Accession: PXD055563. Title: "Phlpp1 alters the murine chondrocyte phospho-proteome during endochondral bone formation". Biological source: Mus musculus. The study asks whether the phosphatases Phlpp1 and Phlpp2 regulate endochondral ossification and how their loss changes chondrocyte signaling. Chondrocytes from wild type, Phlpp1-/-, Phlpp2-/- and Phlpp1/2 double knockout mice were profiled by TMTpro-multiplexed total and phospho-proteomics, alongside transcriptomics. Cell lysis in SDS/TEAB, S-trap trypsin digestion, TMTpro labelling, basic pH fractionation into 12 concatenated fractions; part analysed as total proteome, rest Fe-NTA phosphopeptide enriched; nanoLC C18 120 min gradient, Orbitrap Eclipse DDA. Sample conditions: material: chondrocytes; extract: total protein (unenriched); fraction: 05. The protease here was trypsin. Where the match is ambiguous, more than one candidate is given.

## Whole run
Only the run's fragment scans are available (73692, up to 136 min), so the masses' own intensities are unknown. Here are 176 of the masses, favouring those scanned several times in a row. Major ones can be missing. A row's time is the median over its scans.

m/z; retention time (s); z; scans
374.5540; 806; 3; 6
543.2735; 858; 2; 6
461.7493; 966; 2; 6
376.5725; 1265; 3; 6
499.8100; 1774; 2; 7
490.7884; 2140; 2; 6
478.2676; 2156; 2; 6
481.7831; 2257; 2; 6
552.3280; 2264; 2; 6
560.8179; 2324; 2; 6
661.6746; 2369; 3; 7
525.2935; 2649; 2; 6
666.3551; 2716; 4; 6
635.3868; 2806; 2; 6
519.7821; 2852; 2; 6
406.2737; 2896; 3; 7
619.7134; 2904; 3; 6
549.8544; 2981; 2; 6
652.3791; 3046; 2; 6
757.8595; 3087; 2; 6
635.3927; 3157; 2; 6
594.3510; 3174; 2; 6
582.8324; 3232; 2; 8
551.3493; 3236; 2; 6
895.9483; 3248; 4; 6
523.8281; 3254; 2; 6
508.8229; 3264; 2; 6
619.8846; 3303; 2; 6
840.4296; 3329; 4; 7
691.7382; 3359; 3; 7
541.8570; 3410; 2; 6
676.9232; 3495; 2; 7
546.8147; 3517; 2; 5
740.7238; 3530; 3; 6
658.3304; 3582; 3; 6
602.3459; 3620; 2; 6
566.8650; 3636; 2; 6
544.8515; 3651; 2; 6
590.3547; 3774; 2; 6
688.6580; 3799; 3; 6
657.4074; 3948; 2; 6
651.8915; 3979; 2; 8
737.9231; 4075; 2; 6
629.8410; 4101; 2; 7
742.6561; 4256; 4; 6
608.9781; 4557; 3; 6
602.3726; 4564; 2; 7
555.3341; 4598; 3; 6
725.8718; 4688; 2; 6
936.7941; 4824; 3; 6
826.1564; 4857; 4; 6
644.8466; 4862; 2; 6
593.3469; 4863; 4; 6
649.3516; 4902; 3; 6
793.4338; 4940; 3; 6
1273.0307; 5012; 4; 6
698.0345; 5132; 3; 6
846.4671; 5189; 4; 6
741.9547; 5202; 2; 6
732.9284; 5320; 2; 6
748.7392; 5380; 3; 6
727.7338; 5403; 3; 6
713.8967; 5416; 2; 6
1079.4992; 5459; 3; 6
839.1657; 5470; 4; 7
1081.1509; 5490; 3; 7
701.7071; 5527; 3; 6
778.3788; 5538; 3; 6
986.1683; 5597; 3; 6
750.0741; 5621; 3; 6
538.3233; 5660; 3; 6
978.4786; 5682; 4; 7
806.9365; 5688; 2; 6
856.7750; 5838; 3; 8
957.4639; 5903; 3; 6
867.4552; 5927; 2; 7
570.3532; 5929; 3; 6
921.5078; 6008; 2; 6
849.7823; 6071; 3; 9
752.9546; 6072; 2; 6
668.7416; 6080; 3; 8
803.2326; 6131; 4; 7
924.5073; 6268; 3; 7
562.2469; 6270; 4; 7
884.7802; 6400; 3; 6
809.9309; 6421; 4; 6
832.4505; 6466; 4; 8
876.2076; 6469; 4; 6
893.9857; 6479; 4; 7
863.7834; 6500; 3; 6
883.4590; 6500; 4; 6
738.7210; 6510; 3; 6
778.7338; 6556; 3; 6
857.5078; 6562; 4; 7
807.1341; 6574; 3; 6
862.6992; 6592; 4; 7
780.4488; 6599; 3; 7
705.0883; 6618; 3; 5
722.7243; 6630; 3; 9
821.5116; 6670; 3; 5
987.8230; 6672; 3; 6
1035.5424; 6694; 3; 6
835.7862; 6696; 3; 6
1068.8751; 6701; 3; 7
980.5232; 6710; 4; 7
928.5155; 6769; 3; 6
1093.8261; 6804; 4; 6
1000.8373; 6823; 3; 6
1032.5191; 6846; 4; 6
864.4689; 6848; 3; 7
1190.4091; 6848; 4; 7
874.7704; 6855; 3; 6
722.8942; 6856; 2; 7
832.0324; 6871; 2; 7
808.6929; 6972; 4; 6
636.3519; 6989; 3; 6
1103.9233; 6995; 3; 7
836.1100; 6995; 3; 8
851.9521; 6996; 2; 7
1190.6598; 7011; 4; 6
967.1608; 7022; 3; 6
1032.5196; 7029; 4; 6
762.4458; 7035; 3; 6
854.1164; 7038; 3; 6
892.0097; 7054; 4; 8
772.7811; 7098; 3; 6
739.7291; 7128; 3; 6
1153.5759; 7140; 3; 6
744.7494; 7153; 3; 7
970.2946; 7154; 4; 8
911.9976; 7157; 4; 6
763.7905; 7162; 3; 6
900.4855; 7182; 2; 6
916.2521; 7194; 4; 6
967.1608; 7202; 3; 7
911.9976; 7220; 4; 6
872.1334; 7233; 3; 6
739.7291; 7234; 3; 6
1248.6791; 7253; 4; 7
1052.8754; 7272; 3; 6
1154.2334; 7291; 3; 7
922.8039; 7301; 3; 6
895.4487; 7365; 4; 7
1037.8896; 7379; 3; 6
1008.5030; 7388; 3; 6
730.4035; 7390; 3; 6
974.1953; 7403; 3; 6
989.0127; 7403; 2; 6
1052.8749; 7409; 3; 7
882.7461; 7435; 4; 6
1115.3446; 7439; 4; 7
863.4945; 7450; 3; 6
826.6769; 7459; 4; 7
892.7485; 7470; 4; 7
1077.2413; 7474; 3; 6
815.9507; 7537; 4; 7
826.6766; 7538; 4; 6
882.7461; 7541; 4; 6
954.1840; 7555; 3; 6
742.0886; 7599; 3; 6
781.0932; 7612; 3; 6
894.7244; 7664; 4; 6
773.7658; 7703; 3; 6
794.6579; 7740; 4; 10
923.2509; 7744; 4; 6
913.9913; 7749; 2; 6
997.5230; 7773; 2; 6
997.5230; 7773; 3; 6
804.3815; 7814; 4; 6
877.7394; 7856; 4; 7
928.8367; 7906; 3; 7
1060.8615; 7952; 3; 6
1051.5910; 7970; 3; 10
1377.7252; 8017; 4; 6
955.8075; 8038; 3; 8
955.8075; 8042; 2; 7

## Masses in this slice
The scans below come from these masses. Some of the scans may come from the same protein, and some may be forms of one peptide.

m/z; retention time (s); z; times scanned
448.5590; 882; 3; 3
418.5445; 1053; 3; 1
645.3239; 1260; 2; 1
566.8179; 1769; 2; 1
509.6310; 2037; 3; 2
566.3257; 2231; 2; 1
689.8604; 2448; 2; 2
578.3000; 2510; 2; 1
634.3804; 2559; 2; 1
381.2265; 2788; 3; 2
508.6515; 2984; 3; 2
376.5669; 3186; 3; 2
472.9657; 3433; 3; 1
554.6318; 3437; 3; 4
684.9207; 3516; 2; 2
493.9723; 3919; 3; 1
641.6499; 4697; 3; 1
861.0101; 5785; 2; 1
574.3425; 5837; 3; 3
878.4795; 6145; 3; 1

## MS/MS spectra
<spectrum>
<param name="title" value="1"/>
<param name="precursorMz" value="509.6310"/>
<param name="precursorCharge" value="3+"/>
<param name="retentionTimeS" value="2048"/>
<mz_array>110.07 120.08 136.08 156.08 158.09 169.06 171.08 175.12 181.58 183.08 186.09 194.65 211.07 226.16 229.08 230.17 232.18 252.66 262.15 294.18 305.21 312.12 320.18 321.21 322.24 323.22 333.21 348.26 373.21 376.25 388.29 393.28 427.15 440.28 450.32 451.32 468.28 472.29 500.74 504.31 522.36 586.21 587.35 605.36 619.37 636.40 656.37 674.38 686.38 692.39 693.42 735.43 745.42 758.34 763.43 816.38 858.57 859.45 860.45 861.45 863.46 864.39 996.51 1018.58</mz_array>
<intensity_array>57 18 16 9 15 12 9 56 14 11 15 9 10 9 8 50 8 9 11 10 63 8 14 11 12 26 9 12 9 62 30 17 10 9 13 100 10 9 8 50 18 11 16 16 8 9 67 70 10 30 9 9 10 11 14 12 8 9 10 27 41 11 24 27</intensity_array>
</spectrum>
Putative peptide: [TMTpro]-AQTSAAGQGK[TMTpro]
Estimated probability: 99%
Not ruled out: none close
Source protein: Myosin-14 (Myh14, Q6URW6)
Fragment ions: 226.16 [y1^2], 305.21 [intact tag], 348.26 [a1], 376.25 [b1], 451.32 [y1], 504.31 [b2], 587.35 [b3-H2O], 605.36 [b3], 619.37 [y3-NH3], 636.40 [y3], 674.38 [b4-H2O], 692.39 [b4], 693.42 [y4], 735.43 [a5], 745.42 [b5-H2O], 763.43 [b5]

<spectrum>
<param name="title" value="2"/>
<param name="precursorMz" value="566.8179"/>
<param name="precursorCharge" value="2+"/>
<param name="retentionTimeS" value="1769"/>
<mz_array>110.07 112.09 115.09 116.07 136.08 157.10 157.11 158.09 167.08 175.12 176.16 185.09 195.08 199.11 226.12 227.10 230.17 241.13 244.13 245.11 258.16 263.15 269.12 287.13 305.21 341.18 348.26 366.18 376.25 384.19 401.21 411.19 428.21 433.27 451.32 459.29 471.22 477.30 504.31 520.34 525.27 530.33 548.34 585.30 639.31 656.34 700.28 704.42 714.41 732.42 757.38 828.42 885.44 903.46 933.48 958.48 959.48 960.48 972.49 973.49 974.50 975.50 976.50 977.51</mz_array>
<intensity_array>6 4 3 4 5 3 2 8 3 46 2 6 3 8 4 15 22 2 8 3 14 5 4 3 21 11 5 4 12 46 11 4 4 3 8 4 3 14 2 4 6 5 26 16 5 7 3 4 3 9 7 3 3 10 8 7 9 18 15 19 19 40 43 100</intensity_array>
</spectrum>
Putative peptide: [TMTpro]-ATAPSPER
Estimated probability: 99%
Not ruled out: none close
Source protein: StAR-related lipid transfer protein 7, mitochondrial (Stard7, Q8R1R3)
Fragment ions: 112.09 [imm R-NH3], 157.11 [y1-H2O], 158.09 [y1-NH3], 175.12 [y1], 287.13 [y2-NH3], 305.21 [intact tag], 348.26 [a1], 376.25 [b1], 384.19 [y3-NH3], 401.21 [y3], 411.19 [int PSPE], 459.29 [b2-H2O], 471.22 [y4-NH3], 477.30 [b2], 520.34 [a3], 530.33 [b3-H2O], 548.34 [b3], 585.30 [y5], 639.31 [y6-NH3], 656.34 [y6], 704.42 [a5], 714.41 [b5-H2O], 732.42 [b5], 757.38 [y7]

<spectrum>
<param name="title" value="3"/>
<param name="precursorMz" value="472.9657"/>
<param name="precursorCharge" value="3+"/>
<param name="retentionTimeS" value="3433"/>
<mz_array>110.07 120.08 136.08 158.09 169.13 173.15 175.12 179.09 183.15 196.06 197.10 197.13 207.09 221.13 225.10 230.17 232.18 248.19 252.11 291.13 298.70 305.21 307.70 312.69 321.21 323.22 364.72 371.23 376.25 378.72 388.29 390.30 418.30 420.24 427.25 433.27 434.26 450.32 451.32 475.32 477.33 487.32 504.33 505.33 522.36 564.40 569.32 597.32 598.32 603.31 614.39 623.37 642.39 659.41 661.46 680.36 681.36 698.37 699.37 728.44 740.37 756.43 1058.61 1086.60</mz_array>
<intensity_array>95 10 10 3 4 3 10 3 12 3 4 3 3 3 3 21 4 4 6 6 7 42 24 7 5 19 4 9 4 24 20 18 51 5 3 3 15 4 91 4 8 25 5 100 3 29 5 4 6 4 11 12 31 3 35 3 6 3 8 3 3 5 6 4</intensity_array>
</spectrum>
Putative peptide: [TMTpro]-LSHNPLK[TMTpro]
Estimated probability: 99%
Not ruled out: none close
Source protein: Chondroadherin (Chad, O55226)
Fragment ions: 110.07 [imm H], 197.10 [int SH-CO], 207.09 [int SH-H2O], 225.10 [int SH], 252.11 [int HN], 305.21 [intact tag], 312.69 [b3-H2O^2], 378.72 [b4^2], 390.30 [a1], 418.30 [b1], 427.25 [b5^2], 451.32 [y1], 477.33 [a2], 487.32 [b2-H2O], 505.33 [b2], 564.40 [y2], 614.39 [a3], 642.39 [b3], 661.46 [y3], 728.44 [a4], 756.43 [b4]

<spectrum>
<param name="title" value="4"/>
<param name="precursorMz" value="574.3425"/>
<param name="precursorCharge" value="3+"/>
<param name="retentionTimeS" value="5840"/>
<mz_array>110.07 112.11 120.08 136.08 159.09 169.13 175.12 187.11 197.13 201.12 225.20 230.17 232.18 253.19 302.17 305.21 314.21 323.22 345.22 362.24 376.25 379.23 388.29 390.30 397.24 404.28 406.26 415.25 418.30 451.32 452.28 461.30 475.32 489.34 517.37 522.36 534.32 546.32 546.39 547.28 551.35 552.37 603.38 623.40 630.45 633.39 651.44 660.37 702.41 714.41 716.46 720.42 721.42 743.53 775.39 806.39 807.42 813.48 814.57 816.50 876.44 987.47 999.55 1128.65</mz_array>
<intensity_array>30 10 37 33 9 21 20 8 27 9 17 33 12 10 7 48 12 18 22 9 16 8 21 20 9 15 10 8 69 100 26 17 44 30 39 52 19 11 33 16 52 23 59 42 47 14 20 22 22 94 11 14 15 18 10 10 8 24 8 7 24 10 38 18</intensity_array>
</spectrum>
Putative peptide: [TMTpro]-FVYVADVTAK[TMTpro]
Estimated probability: 99%
Not ruled out: none close
Source protein: Serum paraoxonase/lactonase 3 (Pon3, Q62087)
Fragment ions: 120.08 [imm F], 136.08 [imm Y], 305.21 [intact tag], 451.32 [y1], 452.28 [b1], 522.36 [y2], 551.35 [b2], 623.40 [y3], 714.41 [b3], 813.48 [b4], 999.55 [b6]

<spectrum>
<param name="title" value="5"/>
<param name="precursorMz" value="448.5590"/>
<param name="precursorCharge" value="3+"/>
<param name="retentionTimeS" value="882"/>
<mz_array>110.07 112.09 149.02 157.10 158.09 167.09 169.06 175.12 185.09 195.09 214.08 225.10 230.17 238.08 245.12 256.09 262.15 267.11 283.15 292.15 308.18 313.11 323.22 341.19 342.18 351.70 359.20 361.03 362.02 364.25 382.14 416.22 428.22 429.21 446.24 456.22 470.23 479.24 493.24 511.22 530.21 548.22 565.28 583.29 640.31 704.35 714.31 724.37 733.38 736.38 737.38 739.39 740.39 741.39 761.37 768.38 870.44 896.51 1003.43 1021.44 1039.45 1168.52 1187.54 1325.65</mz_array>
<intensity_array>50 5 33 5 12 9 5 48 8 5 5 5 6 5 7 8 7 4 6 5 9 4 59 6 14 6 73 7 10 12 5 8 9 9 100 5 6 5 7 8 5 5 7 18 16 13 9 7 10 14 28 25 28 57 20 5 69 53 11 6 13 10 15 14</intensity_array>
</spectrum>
Putative peptide: [TMTpro]-Q[Ammonia-loss]GSGSGHSPSR
Estimated probability: 70%
Not ruled out: none close
Source protein: Hornerin (HRNR, Q86YZ3, Homo sapiens), a common contaminant, if the peptide is right
Fragment ions: 110.07 [imm H], 112.09 [imm R-NH3], 157.10 [int SP-CO], 158.09 [y1-NH3], 167.09 [int GH-CO], 175.12 [y1], 185.09 [int SP], 195.09 [int GH], 225.10 [int HS], 245.12 [y2-NH3], 262.15 [y2], 283.15 [y5-H2O^2], 292.15 [y5^2], 341.19 [y3-H2O], 342.18 [y3-NH3], 359.20 [y3], 428.22 [y4-H2O], 429.21 [y4-NH3], 446.24 [y4], 493.24 [b8^2], 565.28 [y5-H2O], 583.29 [y5], 640.31 [y6], 704.35 [b5], 733.38 [a6], 761.37 [b6]

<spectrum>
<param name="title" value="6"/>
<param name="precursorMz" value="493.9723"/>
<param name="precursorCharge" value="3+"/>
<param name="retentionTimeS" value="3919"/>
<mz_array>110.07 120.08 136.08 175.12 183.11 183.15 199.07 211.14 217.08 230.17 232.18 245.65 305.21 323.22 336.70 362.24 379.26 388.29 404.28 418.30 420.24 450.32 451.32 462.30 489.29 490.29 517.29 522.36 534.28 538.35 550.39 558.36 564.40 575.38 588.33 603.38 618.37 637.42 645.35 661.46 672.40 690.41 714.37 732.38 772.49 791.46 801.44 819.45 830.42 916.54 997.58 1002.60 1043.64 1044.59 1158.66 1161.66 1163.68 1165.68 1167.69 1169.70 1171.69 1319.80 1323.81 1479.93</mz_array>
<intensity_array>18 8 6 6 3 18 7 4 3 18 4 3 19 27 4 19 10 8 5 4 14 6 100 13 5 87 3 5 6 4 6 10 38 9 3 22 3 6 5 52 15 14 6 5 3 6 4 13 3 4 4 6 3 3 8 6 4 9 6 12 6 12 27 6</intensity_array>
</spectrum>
Putative peptide: [TMTpro]-GQISEPLK[TMTpro]
Estimated probability: 99%
Not ruled out: none close
Source protein: Hexokinase-1 (Hk1, P17710)
Fragment ions: 183.15 [int PL-CO], 199.07 [int SE-H2O], 211.14 [int PL], 217.08 [int SE], 305.21 [intact tag], 362.24 [b1], 451.32 [y1], 462.30 [a2], 490.29 [b2], 564.40 [y2], 575.38 [a3], 603.38 [b3], 661.46 [y3], 672.40 [b4-H2O], 690.41 [b4], 772.49 [y4-H2O], 791.46 [a5], 801.44 [b5-H2O], 819.45 [b5]
Further peaks fit a co-eluting peptide: [TMTpro]-DPAGSISVK[TMTpro] (3+), giving 517.29 [b2], 550.39 [y2], 588.33 [b3], 637.42 [y3], 645.35 [b4], 732.38 [b5]

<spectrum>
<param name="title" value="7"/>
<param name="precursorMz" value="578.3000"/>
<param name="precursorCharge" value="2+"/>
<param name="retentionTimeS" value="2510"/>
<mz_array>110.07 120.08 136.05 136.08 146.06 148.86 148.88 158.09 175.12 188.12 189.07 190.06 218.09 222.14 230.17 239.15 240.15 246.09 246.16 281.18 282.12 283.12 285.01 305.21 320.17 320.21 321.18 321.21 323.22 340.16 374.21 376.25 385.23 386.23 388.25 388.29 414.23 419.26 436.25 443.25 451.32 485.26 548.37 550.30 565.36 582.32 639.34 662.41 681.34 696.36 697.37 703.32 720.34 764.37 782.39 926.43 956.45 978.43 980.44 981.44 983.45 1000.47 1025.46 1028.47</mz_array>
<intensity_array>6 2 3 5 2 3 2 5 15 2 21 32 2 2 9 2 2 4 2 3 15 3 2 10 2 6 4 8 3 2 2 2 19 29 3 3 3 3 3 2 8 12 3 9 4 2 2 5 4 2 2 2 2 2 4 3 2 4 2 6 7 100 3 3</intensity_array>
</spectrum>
Putative peptide: [TMTpro]-MNMTQAR
Estimated probability: 90%
Not ruled out: none close
Source protein: Erlin-1 (Erlin1, Q91X78)
Fragment ions: 158.09 [y1-NH3], 175.12 [y1], 246.16 [y2], 305.21 [intact tag], 374.21 [y3], 436.25 [b1], 550.30 [b2], 681.34 [b3], 703.32 [y6-NH3], 720.34 [y6], 764.37 [b4-H2O], 782.39 [b4]

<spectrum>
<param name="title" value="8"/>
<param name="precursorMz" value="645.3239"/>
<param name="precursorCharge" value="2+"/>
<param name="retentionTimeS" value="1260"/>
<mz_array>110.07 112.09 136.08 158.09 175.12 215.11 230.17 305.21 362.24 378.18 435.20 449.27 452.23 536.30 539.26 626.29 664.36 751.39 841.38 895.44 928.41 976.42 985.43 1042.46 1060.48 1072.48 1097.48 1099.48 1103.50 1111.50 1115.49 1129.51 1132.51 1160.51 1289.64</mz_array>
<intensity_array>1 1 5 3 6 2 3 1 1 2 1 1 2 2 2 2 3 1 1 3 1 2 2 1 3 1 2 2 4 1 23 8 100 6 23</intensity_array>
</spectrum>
Putative peptide: [TMTpro]-GSSQSSGYGR
Estimated probability: 99%
Not ruled out: none close
Source protein: Hornerin (HRNR, Q86YZ3, Homo sapiens), a common contaminant
Fragment ions: 112.09 [imm R-NH3], 136.08 [imm Y], 158.09 [y1-NH3], 175.12 [y1], 215.11 [y2-NH3], 305.21 [intact tag], 362.24 [b1], 378.18 [y3-NH3], 435.20 [y4-NH3], 449.27 [b2], 452.23 [y4], 536.30 [b3], 539.26 [y5], 626.29 [y6], 664.36 [b4], 751.39 [b5], 841.38 [y8], 895.44 [b7], 928.41 [y9], 1289.64 [parent]

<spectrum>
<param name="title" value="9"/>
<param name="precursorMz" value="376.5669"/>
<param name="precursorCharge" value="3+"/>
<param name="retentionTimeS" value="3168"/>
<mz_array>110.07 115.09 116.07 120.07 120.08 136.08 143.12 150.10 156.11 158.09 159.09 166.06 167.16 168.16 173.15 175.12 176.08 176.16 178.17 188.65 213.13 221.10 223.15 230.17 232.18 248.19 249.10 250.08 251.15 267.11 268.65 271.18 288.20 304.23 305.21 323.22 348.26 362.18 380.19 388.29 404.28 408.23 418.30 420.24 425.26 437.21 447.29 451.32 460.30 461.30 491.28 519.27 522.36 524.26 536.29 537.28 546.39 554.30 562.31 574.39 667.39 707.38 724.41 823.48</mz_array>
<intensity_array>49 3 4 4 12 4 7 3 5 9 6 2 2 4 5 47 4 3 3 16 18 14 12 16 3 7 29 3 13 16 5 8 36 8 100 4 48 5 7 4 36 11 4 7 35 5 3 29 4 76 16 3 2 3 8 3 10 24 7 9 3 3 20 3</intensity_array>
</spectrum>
Putative peptide: [TMTpro]-VVAEHLR
Estimated probability: 25%
Not ruled out: [TMTpro]-VVAELHR (confidence 5%)
Fragment ions under the best match: 110.07 [imm H], 158.09 [y1-NH3], 175.12 [y1], 213.13 [y3^2], 268.65 [y4-H2O^2], 271.18 [y2-NH3], 288.20 [y2], 305.21 [intact tag], 362.18 [int EHL-H2O], 380.19 [int EHL], 404.28 [b1], 408.23 [y3-NH3], 425.26 [y3], 437.21 [int VAEH], 536.29 [y4-H2O], 537.28 [y4-NH3], 546.39 [a3], 554.30 [y4], 574.39 [b3], 707.38 [y6-NH3], 724.41 [y6]

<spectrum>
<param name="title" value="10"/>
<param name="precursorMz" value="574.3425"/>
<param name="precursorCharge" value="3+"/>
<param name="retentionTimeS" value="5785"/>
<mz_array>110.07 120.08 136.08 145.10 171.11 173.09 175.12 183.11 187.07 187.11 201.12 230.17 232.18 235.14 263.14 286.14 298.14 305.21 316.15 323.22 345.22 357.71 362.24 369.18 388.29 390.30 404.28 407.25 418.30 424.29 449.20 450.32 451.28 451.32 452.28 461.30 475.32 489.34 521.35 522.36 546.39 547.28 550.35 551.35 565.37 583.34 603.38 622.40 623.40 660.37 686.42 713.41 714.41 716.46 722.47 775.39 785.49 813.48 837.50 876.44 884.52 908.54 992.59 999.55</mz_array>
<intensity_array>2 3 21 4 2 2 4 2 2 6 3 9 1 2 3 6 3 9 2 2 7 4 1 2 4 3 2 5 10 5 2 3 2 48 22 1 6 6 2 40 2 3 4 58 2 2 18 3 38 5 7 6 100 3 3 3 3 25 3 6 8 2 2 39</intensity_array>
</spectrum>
Same precursor as scan 4. Shared peaks include that scan's b1, b2, b3, b4, b6, y1, y2 and y3.
Putative peptide: [TMTpro]-FVYVADVTAK[TMTpro]
Estimated probability: 99%
Not ruled out: none close
Source protein: Serum paraoxonase/lactonase 3 (Pon3, Q62087)
Fragment ions: 120.08 [imm F], 136.08 [imm Y], 145.10 [int TA-CO], 171.11 [int VA], 173.09 [int TA], 183.11 [int VT-H2O], 187.07 [int AD], 201.12 [int VT], 235.14 [int VY-CO], 263.14 [int VY], 286.14 [int VAD], 298.14 [int DVT-H2O], 305.21 [intact tag], 316.15 [int DVT], 424.29 [a1], 449.20 [int YVAD], 451.32 [y1], 452.28 [b1], 522.36 [y2], 551.35 [b2], 623.40 [y3], 686.42 [a3], 714.41 [b3], 722.47 [y4], 785.49 [a4], 813.48 [b4], 837.50 [y5], 884.52 [b5], 908.54 [y6], 999.55 [b6]
Further peaks fit a co-eluting peptide: [TMTpro]-IANLQTDLSDGLR (3+), giving 175.12 [y1], 345.22 [y3], 489.34 [b2], 547.28 [y5], 603.38 [b3], 660.37 [y6], 716.46 [b4], 775.39 [y7], 876.44 [y8]

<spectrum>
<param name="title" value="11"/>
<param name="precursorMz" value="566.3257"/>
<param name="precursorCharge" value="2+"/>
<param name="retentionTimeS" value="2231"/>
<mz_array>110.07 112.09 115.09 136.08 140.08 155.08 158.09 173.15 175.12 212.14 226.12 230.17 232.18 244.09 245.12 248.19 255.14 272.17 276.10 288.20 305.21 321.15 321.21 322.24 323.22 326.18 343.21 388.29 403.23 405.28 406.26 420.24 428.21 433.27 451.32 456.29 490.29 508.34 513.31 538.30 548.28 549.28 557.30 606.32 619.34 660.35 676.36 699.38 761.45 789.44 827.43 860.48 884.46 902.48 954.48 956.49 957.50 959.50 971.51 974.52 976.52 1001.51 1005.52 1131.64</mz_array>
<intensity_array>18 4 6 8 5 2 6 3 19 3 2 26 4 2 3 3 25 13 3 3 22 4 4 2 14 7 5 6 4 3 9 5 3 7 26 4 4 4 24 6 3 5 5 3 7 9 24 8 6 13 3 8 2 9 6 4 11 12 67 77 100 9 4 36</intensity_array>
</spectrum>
Putative peptide: [TMTpro]-QGEGLAPR
Estimated probability: 99%
Not ruled out: none close
Source protein: Retrotransposon Gag-like protein 3 (Rtl3, Q6P1Y1)
Fragment ions: 112.09 [imm R-NH3], 158.09 [y1-NH3], 175.12 [y1], 244.09 [int GEG], 255.14 [y2-NH3], 272.17 [y2], 305.21 [intact tag], 326.18 [y3-NH3], 343.21 [y3], 405.28 [a1], 433.27 [b1], 456.29 [y4], 490.29 [b2], 513.31 [y5], 619.34 [b3], 676.36 [b4], 699.38 [y7], 761.45 [a5], 789.44 [b5], 860.48 [b6], 1131.64 [parent]

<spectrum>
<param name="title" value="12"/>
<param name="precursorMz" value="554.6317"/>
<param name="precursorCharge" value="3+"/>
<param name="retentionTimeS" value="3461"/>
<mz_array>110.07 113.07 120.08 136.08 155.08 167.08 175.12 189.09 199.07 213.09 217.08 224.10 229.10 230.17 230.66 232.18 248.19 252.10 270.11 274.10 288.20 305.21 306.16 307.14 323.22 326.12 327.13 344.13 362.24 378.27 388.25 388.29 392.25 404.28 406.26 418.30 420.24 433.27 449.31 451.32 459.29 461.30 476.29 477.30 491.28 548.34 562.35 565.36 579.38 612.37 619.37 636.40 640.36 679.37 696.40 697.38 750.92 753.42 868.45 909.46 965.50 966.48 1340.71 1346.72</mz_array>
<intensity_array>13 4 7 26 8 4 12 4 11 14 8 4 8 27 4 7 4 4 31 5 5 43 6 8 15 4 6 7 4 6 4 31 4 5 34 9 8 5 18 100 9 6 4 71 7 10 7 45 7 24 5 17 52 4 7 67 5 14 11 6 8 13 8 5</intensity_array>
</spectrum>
Putative peptide: [TMTpro]-TAYGPN[Deamidated]GMNK[TMTpro]
Estimated probability: 99%
Not ruled out: none close
Source protein: T-complex protein 1 subunit theta (Cct8, P42932)
Fragment ions: 136.08 [imm Y], 155.08 [int GP], 213.09 [int PN[Deamidated]], 270.11 [int GPN[Deamidated]], 305.21 [intact tag], 327.13 [int GPN[Deamidated]G], 378.27 [a1], 406.26 [b1], 449.31 [a2], 451.32 [y1], 459.29 [b2-H2O], 477.30 [b2], 548.34 [y2-NH3], 565.36 [y2], 612.37 [a3], 640.36 [b3], 679.37 [b4-H2O], 696.40 [y3], 697.38 [b4], 753.42 [y4], 868.45 [y5], 909.46 [b6], 965.50 [y6], 966.48 [b7]

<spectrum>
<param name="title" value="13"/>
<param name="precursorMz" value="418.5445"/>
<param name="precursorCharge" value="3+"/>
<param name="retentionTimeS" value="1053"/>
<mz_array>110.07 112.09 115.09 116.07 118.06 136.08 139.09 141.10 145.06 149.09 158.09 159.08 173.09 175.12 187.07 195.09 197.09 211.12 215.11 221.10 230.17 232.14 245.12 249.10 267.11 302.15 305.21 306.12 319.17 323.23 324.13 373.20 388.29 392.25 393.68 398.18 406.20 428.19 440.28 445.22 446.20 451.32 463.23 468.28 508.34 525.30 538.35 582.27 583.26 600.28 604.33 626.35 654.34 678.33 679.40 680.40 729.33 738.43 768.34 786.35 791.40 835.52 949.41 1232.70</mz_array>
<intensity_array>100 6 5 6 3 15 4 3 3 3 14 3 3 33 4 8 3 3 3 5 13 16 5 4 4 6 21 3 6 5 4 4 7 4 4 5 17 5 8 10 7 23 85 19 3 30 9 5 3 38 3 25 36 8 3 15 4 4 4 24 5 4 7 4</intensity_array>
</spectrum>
Putative peptide: [TMTpro]-YGQ[Deamidated]HGSGSR
Estimated probability: 99%
Not ruled out: none close
Source protein: Hornerin (HRNR, Q86YZ3, Homo sapiens), a common contaminant
Fragment ions: 110.07 [imm H], 112.09 [imm R-NH3], 136.08 [imm Y], 145.06 [int GS], 158.09 [y1-NH3], 159.08 [int GQ[Deamidated]-CO], 175.12 [y1], 187.07 [int GQ[Deamidated]], 195.09 [int HG], 245.12 [y2-NH3], 267.11 [int Q[Deamidated]H], 302.15 [y3-NH3], 305.21 [intact tag], 319.17 [y3], 324.13 [int GQ[Deamidated]H], 393.68 [y8^2], 406.20 [y4], 440.28 [a1], 445.22 [y5-H2O], 446.20 [y5-NH3], 463.23 [y5], 468.28 [b1], 525.30 [b2], 582.27 [y6-H2O], 583.26 [y6-NH3], 600.28 [y6], 626.35 [a3], 654.34 [b3], 729.33 [y7], 768.34 [y8-H2O], 786.35 [y8], 791.40 [b4]

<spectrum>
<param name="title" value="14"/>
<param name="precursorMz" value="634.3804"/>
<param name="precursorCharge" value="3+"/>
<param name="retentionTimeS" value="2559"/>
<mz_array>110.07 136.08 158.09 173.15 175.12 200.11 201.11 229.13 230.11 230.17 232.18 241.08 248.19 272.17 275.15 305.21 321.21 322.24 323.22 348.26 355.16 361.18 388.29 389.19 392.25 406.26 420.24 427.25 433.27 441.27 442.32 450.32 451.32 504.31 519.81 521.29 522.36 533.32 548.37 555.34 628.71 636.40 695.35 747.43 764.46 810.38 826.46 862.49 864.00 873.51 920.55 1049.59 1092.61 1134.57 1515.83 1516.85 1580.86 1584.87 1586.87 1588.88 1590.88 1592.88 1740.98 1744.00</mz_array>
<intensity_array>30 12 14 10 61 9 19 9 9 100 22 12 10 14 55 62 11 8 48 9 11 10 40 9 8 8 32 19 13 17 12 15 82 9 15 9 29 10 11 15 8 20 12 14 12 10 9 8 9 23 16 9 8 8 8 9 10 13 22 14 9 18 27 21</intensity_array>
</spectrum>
Putative peptide: [TMTpro]-DK[TMTpro]EGVQNAK[TMTpro]
Estimated probability: 99%
Not ruled out: none close
Source protein: Hexokinase-1 (Hk1, P17710)
Fragment ions: 305.21 [intact tag], 392.25 [a1], 420.24 [b1], 451.32 [y1], 519.81 [b4^2], 522.36 [y2], 628.71 [parent-NH3^3], 636.40 [y3], 747.43 [y4-NH3], 764.46 [y4], 920.55 [y6], 1049.59 [y7]

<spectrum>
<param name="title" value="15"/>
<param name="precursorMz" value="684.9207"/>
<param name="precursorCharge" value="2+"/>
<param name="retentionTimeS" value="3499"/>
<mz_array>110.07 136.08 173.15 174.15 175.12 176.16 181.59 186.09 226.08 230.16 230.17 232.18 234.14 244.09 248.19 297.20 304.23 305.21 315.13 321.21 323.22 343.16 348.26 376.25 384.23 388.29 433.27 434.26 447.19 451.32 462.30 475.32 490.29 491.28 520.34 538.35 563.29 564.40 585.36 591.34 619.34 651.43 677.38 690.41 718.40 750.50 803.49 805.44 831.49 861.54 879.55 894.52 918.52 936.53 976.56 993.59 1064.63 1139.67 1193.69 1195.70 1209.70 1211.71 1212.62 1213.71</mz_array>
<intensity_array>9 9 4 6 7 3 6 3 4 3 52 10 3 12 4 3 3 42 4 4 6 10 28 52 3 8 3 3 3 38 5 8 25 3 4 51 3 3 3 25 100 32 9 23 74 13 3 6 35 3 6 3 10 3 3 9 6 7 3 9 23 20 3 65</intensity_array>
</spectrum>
Putative peptide: [TMTpro]-ANEVISK[TMTpro]
Estimated probability: 99%
Not ruled out: none close
Source protein: T-complex protein 1 subunit theta (Cct8, P42932)
Fragment ions: 226.08 [int NE-H2O], 244.09 [int NE], 305.21 [intact tag], 343.16 [int NEV], 348.26 [a1], 376.25 [b1], 451.32 [y1], 462.30 [a2], 490.29 [b2], 520.34 [y2-H2O], 538.35 [y2], 591.34 [a3], 619.34 [b3], 651.43 [y3], 690.41 [a4], 718.40 [b4], 750.50 [y4], 803.49 [a5], 831.49 [b5], 861.54 [y5-H2O], 879.55 [y5], 918.52 [b6], 976.56 [y6-NH3], 993.59 [y6]

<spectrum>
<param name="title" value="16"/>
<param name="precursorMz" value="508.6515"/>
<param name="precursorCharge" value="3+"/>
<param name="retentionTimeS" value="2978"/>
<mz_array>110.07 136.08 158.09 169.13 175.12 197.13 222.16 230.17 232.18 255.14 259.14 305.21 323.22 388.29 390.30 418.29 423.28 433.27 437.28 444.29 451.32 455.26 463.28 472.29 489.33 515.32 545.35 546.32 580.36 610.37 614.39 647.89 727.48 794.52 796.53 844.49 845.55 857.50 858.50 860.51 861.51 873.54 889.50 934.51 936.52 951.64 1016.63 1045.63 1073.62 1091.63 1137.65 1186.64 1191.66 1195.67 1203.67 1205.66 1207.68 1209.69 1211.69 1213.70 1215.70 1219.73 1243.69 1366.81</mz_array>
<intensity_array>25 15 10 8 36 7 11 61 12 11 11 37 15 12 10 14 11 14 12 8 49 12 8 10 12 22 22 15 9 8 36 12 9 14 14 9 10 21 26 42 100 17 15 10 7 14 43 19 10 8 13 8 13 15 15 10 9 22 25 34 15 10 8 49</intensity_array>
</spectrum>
Putative peptide: [TMTpro]-RAVIEAEK[TMTpro]
Estimated probability: 90%
Not ruled out: none close
Source protein: Erlin-1 (Erlin1, Q91X78)
Fragment ions: 305.21 [intact tag], 437.28 [b5^2], 451.32 [y1], 515.32 [b2-NH3], 580.36 [y2], 614.39 [b3-NH3], 727.48 [b4-NH3], 845.55 [a5], 873.54 [b5], 1045.63 [a7], 1073.62 [b7]

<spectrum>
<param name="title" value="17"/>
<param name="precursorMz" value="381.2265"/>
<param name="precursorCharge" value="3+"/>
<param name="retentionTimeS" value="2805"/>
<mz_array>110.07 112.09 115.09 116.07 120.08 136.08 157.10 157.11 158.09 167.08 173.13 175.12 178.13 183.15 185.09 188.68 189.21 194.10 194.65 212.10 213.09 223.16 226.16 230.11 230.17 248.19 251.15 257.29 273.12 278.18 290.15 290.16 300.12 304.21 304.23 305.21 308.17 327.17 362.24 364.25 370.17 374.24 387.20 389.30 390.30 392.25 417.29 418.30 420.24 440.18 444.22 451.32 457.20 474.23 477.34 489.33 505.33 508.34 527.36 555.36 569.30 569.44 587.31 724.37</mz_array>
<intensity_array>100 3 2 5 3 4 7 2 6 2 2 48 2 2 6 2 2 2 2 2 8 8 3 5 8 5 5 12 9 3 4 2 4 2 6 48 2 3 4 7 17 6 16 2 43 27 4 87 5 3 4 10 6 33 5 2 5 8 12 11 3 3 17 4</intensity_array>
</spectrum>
Putative peptide: [TMTpro]-LHISPDR
Estimated probability: 99%
Not ruled out: none close
Source protein: Macrophage migration inhibitory factor (Mif, P34884)
Fragment ions: 110.07 [imm H], 112.09 [imm R-NH3], 157.10 [int SP-CO], 157.11 [y1-H2O], 158.09 [y1-NH3], 167.08 [int SP-H2O], 175.12 [y1], 185.09 [int SP], 194.10 [y3^2], 213.09 [int PD], 223.16 [int HI-CO], 251.15 [int HI], 273.12 [y2-NH3], 278.18 [b2^2], 290.15 [y2], 300.12 [int SPD], 305.21 [intact tag], 370.17 [y3-NH3], 387.20 [y3], 390.30 [a1], 418.30 [b1], 457.20 [y4-NH3], 474.23 [y4], 527.36 [a2], 555.36 [b2], 569.30 [y5-H2O], 587.31 [y5], 724.37 [y6]

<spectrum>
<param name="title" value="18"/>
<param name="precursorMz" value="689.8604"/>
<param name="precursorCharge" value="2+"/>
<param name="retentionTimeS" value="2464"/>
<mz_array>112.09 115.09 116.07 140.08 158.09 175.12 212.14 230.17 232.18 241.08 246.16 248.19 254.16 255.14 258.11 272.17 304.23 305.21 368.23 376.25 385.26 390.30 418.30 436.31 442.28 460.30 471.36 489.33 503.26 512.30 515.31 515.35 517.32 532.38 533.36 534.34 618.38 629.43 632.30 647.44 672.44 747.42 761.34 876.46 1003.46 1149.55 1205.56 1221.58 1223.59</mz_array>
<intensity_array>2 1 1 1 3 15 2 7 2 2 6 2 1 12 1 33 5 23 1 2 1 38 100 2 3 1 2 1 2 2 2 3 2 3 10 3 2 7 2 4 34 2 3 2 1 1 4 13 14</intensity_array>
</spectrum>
Putative peptide: [TMTpro]-ALEEEQEAR
Estimated probability: 90%
Not ruled out: none close
Source protein: Myosin-14 (Myh14, Q6URW6)
Fragment ions: 112.09 [imm R-NH3], 158.09 [y1-NH3], 175.12 [y1], 246.16 [y2], 305.21 [intact tag], 376.25 [b1], 489.33 [b2], 503.26 [y4], 618.38 [b3], 632.30 [y5], 747.42 [b4], 761.34 [y6], 876.46 [b5], 1003.46 [y8]

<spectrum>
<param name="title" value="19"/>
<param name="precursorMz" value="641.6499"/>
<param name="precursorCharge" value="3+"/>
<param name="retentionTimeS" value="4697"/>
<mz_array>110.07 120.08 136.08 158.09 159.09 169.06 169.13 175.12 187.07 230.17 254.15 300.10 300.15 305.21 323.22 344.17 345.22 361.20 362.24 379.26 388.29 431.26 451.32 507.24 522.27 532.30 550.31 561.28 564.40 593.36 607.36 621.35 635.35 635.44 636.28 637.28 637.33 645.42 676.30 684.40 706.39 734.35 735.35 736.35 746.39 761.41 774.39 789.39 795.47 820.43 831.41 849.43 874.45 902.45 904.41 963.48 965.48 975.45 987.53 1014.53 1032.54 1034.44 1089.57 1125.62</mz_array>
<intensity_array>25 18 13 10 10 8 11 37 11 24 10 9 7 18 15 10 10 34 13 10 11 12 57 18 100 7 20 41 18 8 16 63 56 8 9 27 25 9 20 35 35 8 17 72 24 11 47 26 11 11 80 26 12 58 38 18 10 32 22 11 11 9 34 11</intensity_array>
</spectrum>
Putative peptide: [TMTpro]-GC[Carbamidomethyl]LANQADLDAEWR
Estimated probability: 99%
Not ruled out: none close
Source protein: Glypican-1 (Gpc1, Q9QZF2)
Fragment ions: 158.09 [y1-NH3], 159.09 [imm W], 175.12 [y1], 300.15 [int ADL], 305.21 [intact tag], 344.17 [y2-NH3], 361.20 [y2], 362.24 [b1], 522.27 [b2], 561.28 [y4], 607.36 [a3], 635.35 [b3], 636.28 [y11-NH3^2], 676.30 [y5], 706.39 [b4], 789.39 [y6], 820.43 [b5], 904.41 [y7], 975.45 [y8]

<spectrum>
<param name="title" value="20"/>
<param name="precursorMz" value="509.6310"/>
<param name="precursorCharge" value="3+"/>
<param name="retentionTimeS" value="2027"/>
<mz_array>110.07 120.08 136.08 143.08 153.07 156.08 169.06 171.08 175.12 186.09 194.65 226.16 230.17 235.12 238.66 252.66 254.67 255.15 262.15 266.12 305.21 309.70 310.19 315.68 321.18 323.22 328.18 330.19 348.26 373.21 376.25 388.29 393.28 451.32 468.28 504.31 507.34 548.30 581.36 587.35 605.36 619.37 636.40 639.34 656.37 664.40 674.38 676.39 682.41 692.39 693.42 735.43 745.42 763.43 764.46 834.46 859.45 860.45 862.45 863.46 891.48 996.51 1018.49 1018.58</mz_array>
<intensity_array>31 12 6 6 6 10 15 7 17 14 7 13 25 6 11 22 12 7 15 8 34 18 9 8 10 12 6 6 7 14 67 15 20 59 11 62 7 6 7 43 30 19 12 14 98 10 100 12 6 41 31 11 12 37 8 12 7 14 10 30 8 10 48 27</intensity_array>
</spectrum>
Same precursor as scan 1 and at about the same time. The peaks in common include scan 1's b2, b3, b4, b5, y1, y1^2, y3 and y4.
Putative peptide: [TMTpro]-AQTSAAGQGK[TMTpro]
Estimated probability: 99%
Not ruled out: none close
Source protein: Myosin-14 (Myh14, Q6URW6)
Fragment ions: 143.08 [int AA], 186.09 [int GQ], 226.16 [y1^2], 254.67 [y2^2], 305.21 [intact tag], 310.19 [y3-NH3^2], 348.26 [a1], 376.25 [b1], 451.32 [y1], 504.31 [b2], 587.35 [b3-H2O], 605.36 [b3], 619.37 [y3-NH3], 636.40 [y3], 664.40 [a4], 674.38 [b4-H2O], 676.39 [y4-NH3], 692.39 [b4], 693.42 [y4], 735.43 [a5], 745.42 [b5-H2O], 763.43 [b5], 764.46 [y5], 834.46 [b6], 891.48 [b7]

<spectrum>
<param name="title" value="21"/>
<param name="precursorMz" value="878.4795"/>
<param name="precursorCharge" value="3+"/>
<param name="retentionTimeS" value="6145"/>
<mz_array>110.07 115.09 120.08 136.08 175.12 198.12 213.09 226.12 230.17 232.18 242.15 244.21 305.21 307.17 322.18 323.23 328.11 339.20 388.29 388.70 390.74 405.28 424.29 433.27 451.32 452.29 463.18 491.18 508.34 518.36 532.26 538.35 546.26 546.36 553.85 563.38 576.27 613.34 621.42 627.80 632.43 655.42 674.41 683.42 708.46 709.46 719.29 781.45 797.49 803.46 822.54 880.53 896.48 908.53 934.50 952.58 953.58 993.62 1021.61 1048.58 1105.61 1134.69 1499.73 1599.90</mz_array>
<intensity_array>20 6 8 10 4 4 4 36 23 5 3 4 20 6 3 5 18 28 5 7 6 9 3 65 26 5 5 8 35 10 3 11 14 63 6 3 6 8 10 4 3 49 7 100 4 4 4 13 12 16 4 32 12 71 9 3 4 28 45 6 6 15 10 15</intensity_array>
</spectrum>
Putative peptide: [TMTpro]-QLHPQLLPDDYLDC[Carbamidomethyl]LGK[TMTpro]
Estimated probability: 99%
Not ruled out: none close
Source protein: Glypican-1 (Gpc1, Q9QZF2)
Fragment ions: 110.07 [imm H], 136.08 [imm Y], 198.12 [int PQ-CO], 213.09 [int PD], 226.12 [int PQ], 242.15 [int QL], 305.21 [intact tag], 328.11 [int PDD], 339.20 [int PQL], 390.74 [b4^2], 405.28 [a1], 433.27 [b1], 451.32 [y1], 452.29 [int PQLL], 491.18 [int PDDY], 508.34 [y2], 518.36 [a2], 546.36 [b2], 621.42 [y3], 655.42 [a3], 683.42 [b3], 719.29 [int PDDYLD], 781.45 [y4], 880.53 [a5], 896.48 [y5], 908.53 [b5], 993.62 [a6], 1021.61 [b6], 1134.69 [b7], 1499.73 [y10]
Further peaks fit a co-eluting peptide: [TMTpro]-QLQEMLGLSK[TMTpro] (2+), giving 538.35 [y2], 674.41 [b3], 708.46 [y4], 803.46 [b4], 934.50 [b5], 952.58 [y6]

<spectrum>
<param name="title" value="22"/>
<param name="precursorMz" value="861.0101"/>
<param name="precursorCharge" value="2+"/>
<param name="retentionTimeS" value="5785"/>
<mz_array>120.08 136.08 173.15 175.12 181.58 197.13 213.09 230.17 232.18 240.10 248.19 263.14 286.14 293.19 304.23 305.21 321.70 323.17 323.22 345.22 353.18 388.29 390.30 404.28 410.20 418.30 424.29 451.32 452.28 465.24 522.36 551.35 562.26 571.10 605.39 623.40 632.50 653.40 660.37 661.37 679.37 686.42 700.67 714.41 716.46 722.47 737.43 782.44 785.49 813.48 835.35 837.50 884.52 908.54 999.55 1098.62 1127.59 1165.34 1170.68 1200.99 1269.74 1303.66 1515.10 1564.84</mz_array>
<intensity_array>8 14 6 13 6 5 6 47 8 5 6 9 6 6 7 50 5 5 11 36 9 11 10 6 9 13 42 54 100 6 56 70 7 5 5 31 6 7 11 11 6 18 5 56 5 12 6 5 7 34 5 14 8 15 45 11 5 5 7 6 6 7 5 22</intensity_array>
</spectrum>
The same neutral mass as scan 4, in a different charge state. The peaks in common include that scan's b1, b2, b3, b4, b6, y1, y2 and y3.
Putative peptide: [TMTpro]-FVYVADVTAK[TMTpro]
Estimated probability: 99%
Not ruled out: none close
Source protein: Serum paraoxonase/lactonase 3 (Pon3, Q62087)
Fragment ions: 120.08 [imm F], 136.08 [imm Y], 263.14 [int VY], 286.14 [int VAD], 305.21 [intact tag], 424.29 [a1], 451.32 [y1], 452.28 [b1], 522.36 [y2], 551.35 [b2], 605.39 [y3-H2O], 623.40 [y3], 686.42 [a3], 714.41 [b3], 722.47 [y4], 785.49 [a4], 813.48 [b4], 837.50 [y5], 884.52 [b5], 908.54 [y6], 999.55 [b6], 1098.62 [b7], 1170.68 [y8], 1269.74 [y9]

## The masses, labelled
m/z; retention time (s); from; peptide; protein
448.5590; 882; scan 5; [TMTpro]-Q[Ammonia-loss]GSGSGHSPSR (uncertain); HRNR of Homo sapiens, a contaminant, if the peptide is right
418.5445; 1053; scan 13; [TMTpro]-YGQ[Deamidated]HGSGSR; HRNR of Homo sapiens, a contaminant
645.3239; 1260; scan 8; [TMTpro]-GSSQSSGYGR; HRNR of Homo sapiens, a contaminant
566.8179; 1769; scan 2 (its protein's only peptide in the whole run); [TMTpro]-ATAPSPER; Stard7 (rests on one peptide)
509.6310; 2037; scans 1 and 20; [TMTpro]-AQTSAAGQGK[TMTpro]; Myh14
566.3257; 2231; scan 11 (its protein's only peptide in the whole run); [TMTpro]-QGEGLAPR; Rtl3 (rests on one peptide)
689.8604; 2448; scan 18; [TMTpro]-ALEEEQEAR; Myh14
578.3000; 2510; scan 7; [TMTpro]-MNMTQAR; Erlin1
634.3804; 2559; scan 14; [TMTpro]-DK[TMTpro]EGVQNAK[TMTpro]; Hk1
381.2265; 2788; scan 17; [TMTpro]-LHISPDR; Mif
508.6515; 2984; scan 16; [TMTpro]-RAVIEAEK[TMTpro]; Erlin1
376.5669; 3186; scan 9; [TMTpro]-VVAEHLR (only a guess); -
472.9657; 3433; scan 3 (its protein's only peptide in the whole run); [TMTpro]-LSHNPLK[TMTpro]; Chad (rests on one peptide)
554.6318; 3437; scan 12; [TMTpro]-TAYGPN[Deamidated]GMNK[TMTpro]; Cct8
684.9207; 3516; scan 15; [TMTpro]-ANEVISK[TMTpro]; Cct8
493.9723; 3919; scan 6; [TMTpro]-GQISEPLK[TMTpro]; Hk1
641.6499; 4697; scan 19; [TMTpro]-GC[Carbamidomethyl]LANQADLDAEWR; Gpc1
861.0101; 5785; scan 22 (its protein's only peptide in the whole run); [TMTpro]-FVYVADVTAK[TMTpro]; Pon3 (rests on one peptide)
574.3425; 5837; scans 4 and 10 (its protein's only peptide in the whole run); [TMTpro]-FVYVADVTAK[TMTpro]; Pon3 (rests on one peptide)
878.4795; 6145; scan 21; [TMTpro]-QLHPQLLPDDYLDC[Carbamidomethyl]LGK[TMTpro]; Gpc1

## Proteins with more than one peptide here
- Scans 1, 18 and 20: 2 peptides of Myosin-14 (Myh14, Q6URW6). These scans cover residues 1512-1520 and 1652-1661 of its 2000 residues.
- Scans 6 and 14: 2 peptides of Hexokinase-1 (Hk1, P17710). These scans cover residues 401-409 and 826-833 of its 974 residues.
- Scans 7 and 16: 2 peptides of Erlin-1 (Erlin1, Q91X78). These scans cover residues 1-7 and 215-222 of its 348 residues.
- Scans 8 and 13: 2 peptides of Hornerin (HRNR, Q86YZ3, Homo sapiens), a common contaminant. These scans cover residues 283-291 and 1108-1117 of its 2850 residues. Scan 5 may belong here too.
- Scans 12 and 15: 2 peptides of T-complex protein 1 subunit theta (Cct8, P42932). These scans cover residues 45-54 and 460-466 of its 548 residues.
- Scans 19 and 21: 2 peptides of Glypican-1 (Gpc1, Q9QZF2). These scans cover residues 177-193 and 277-290 of its 557 residues.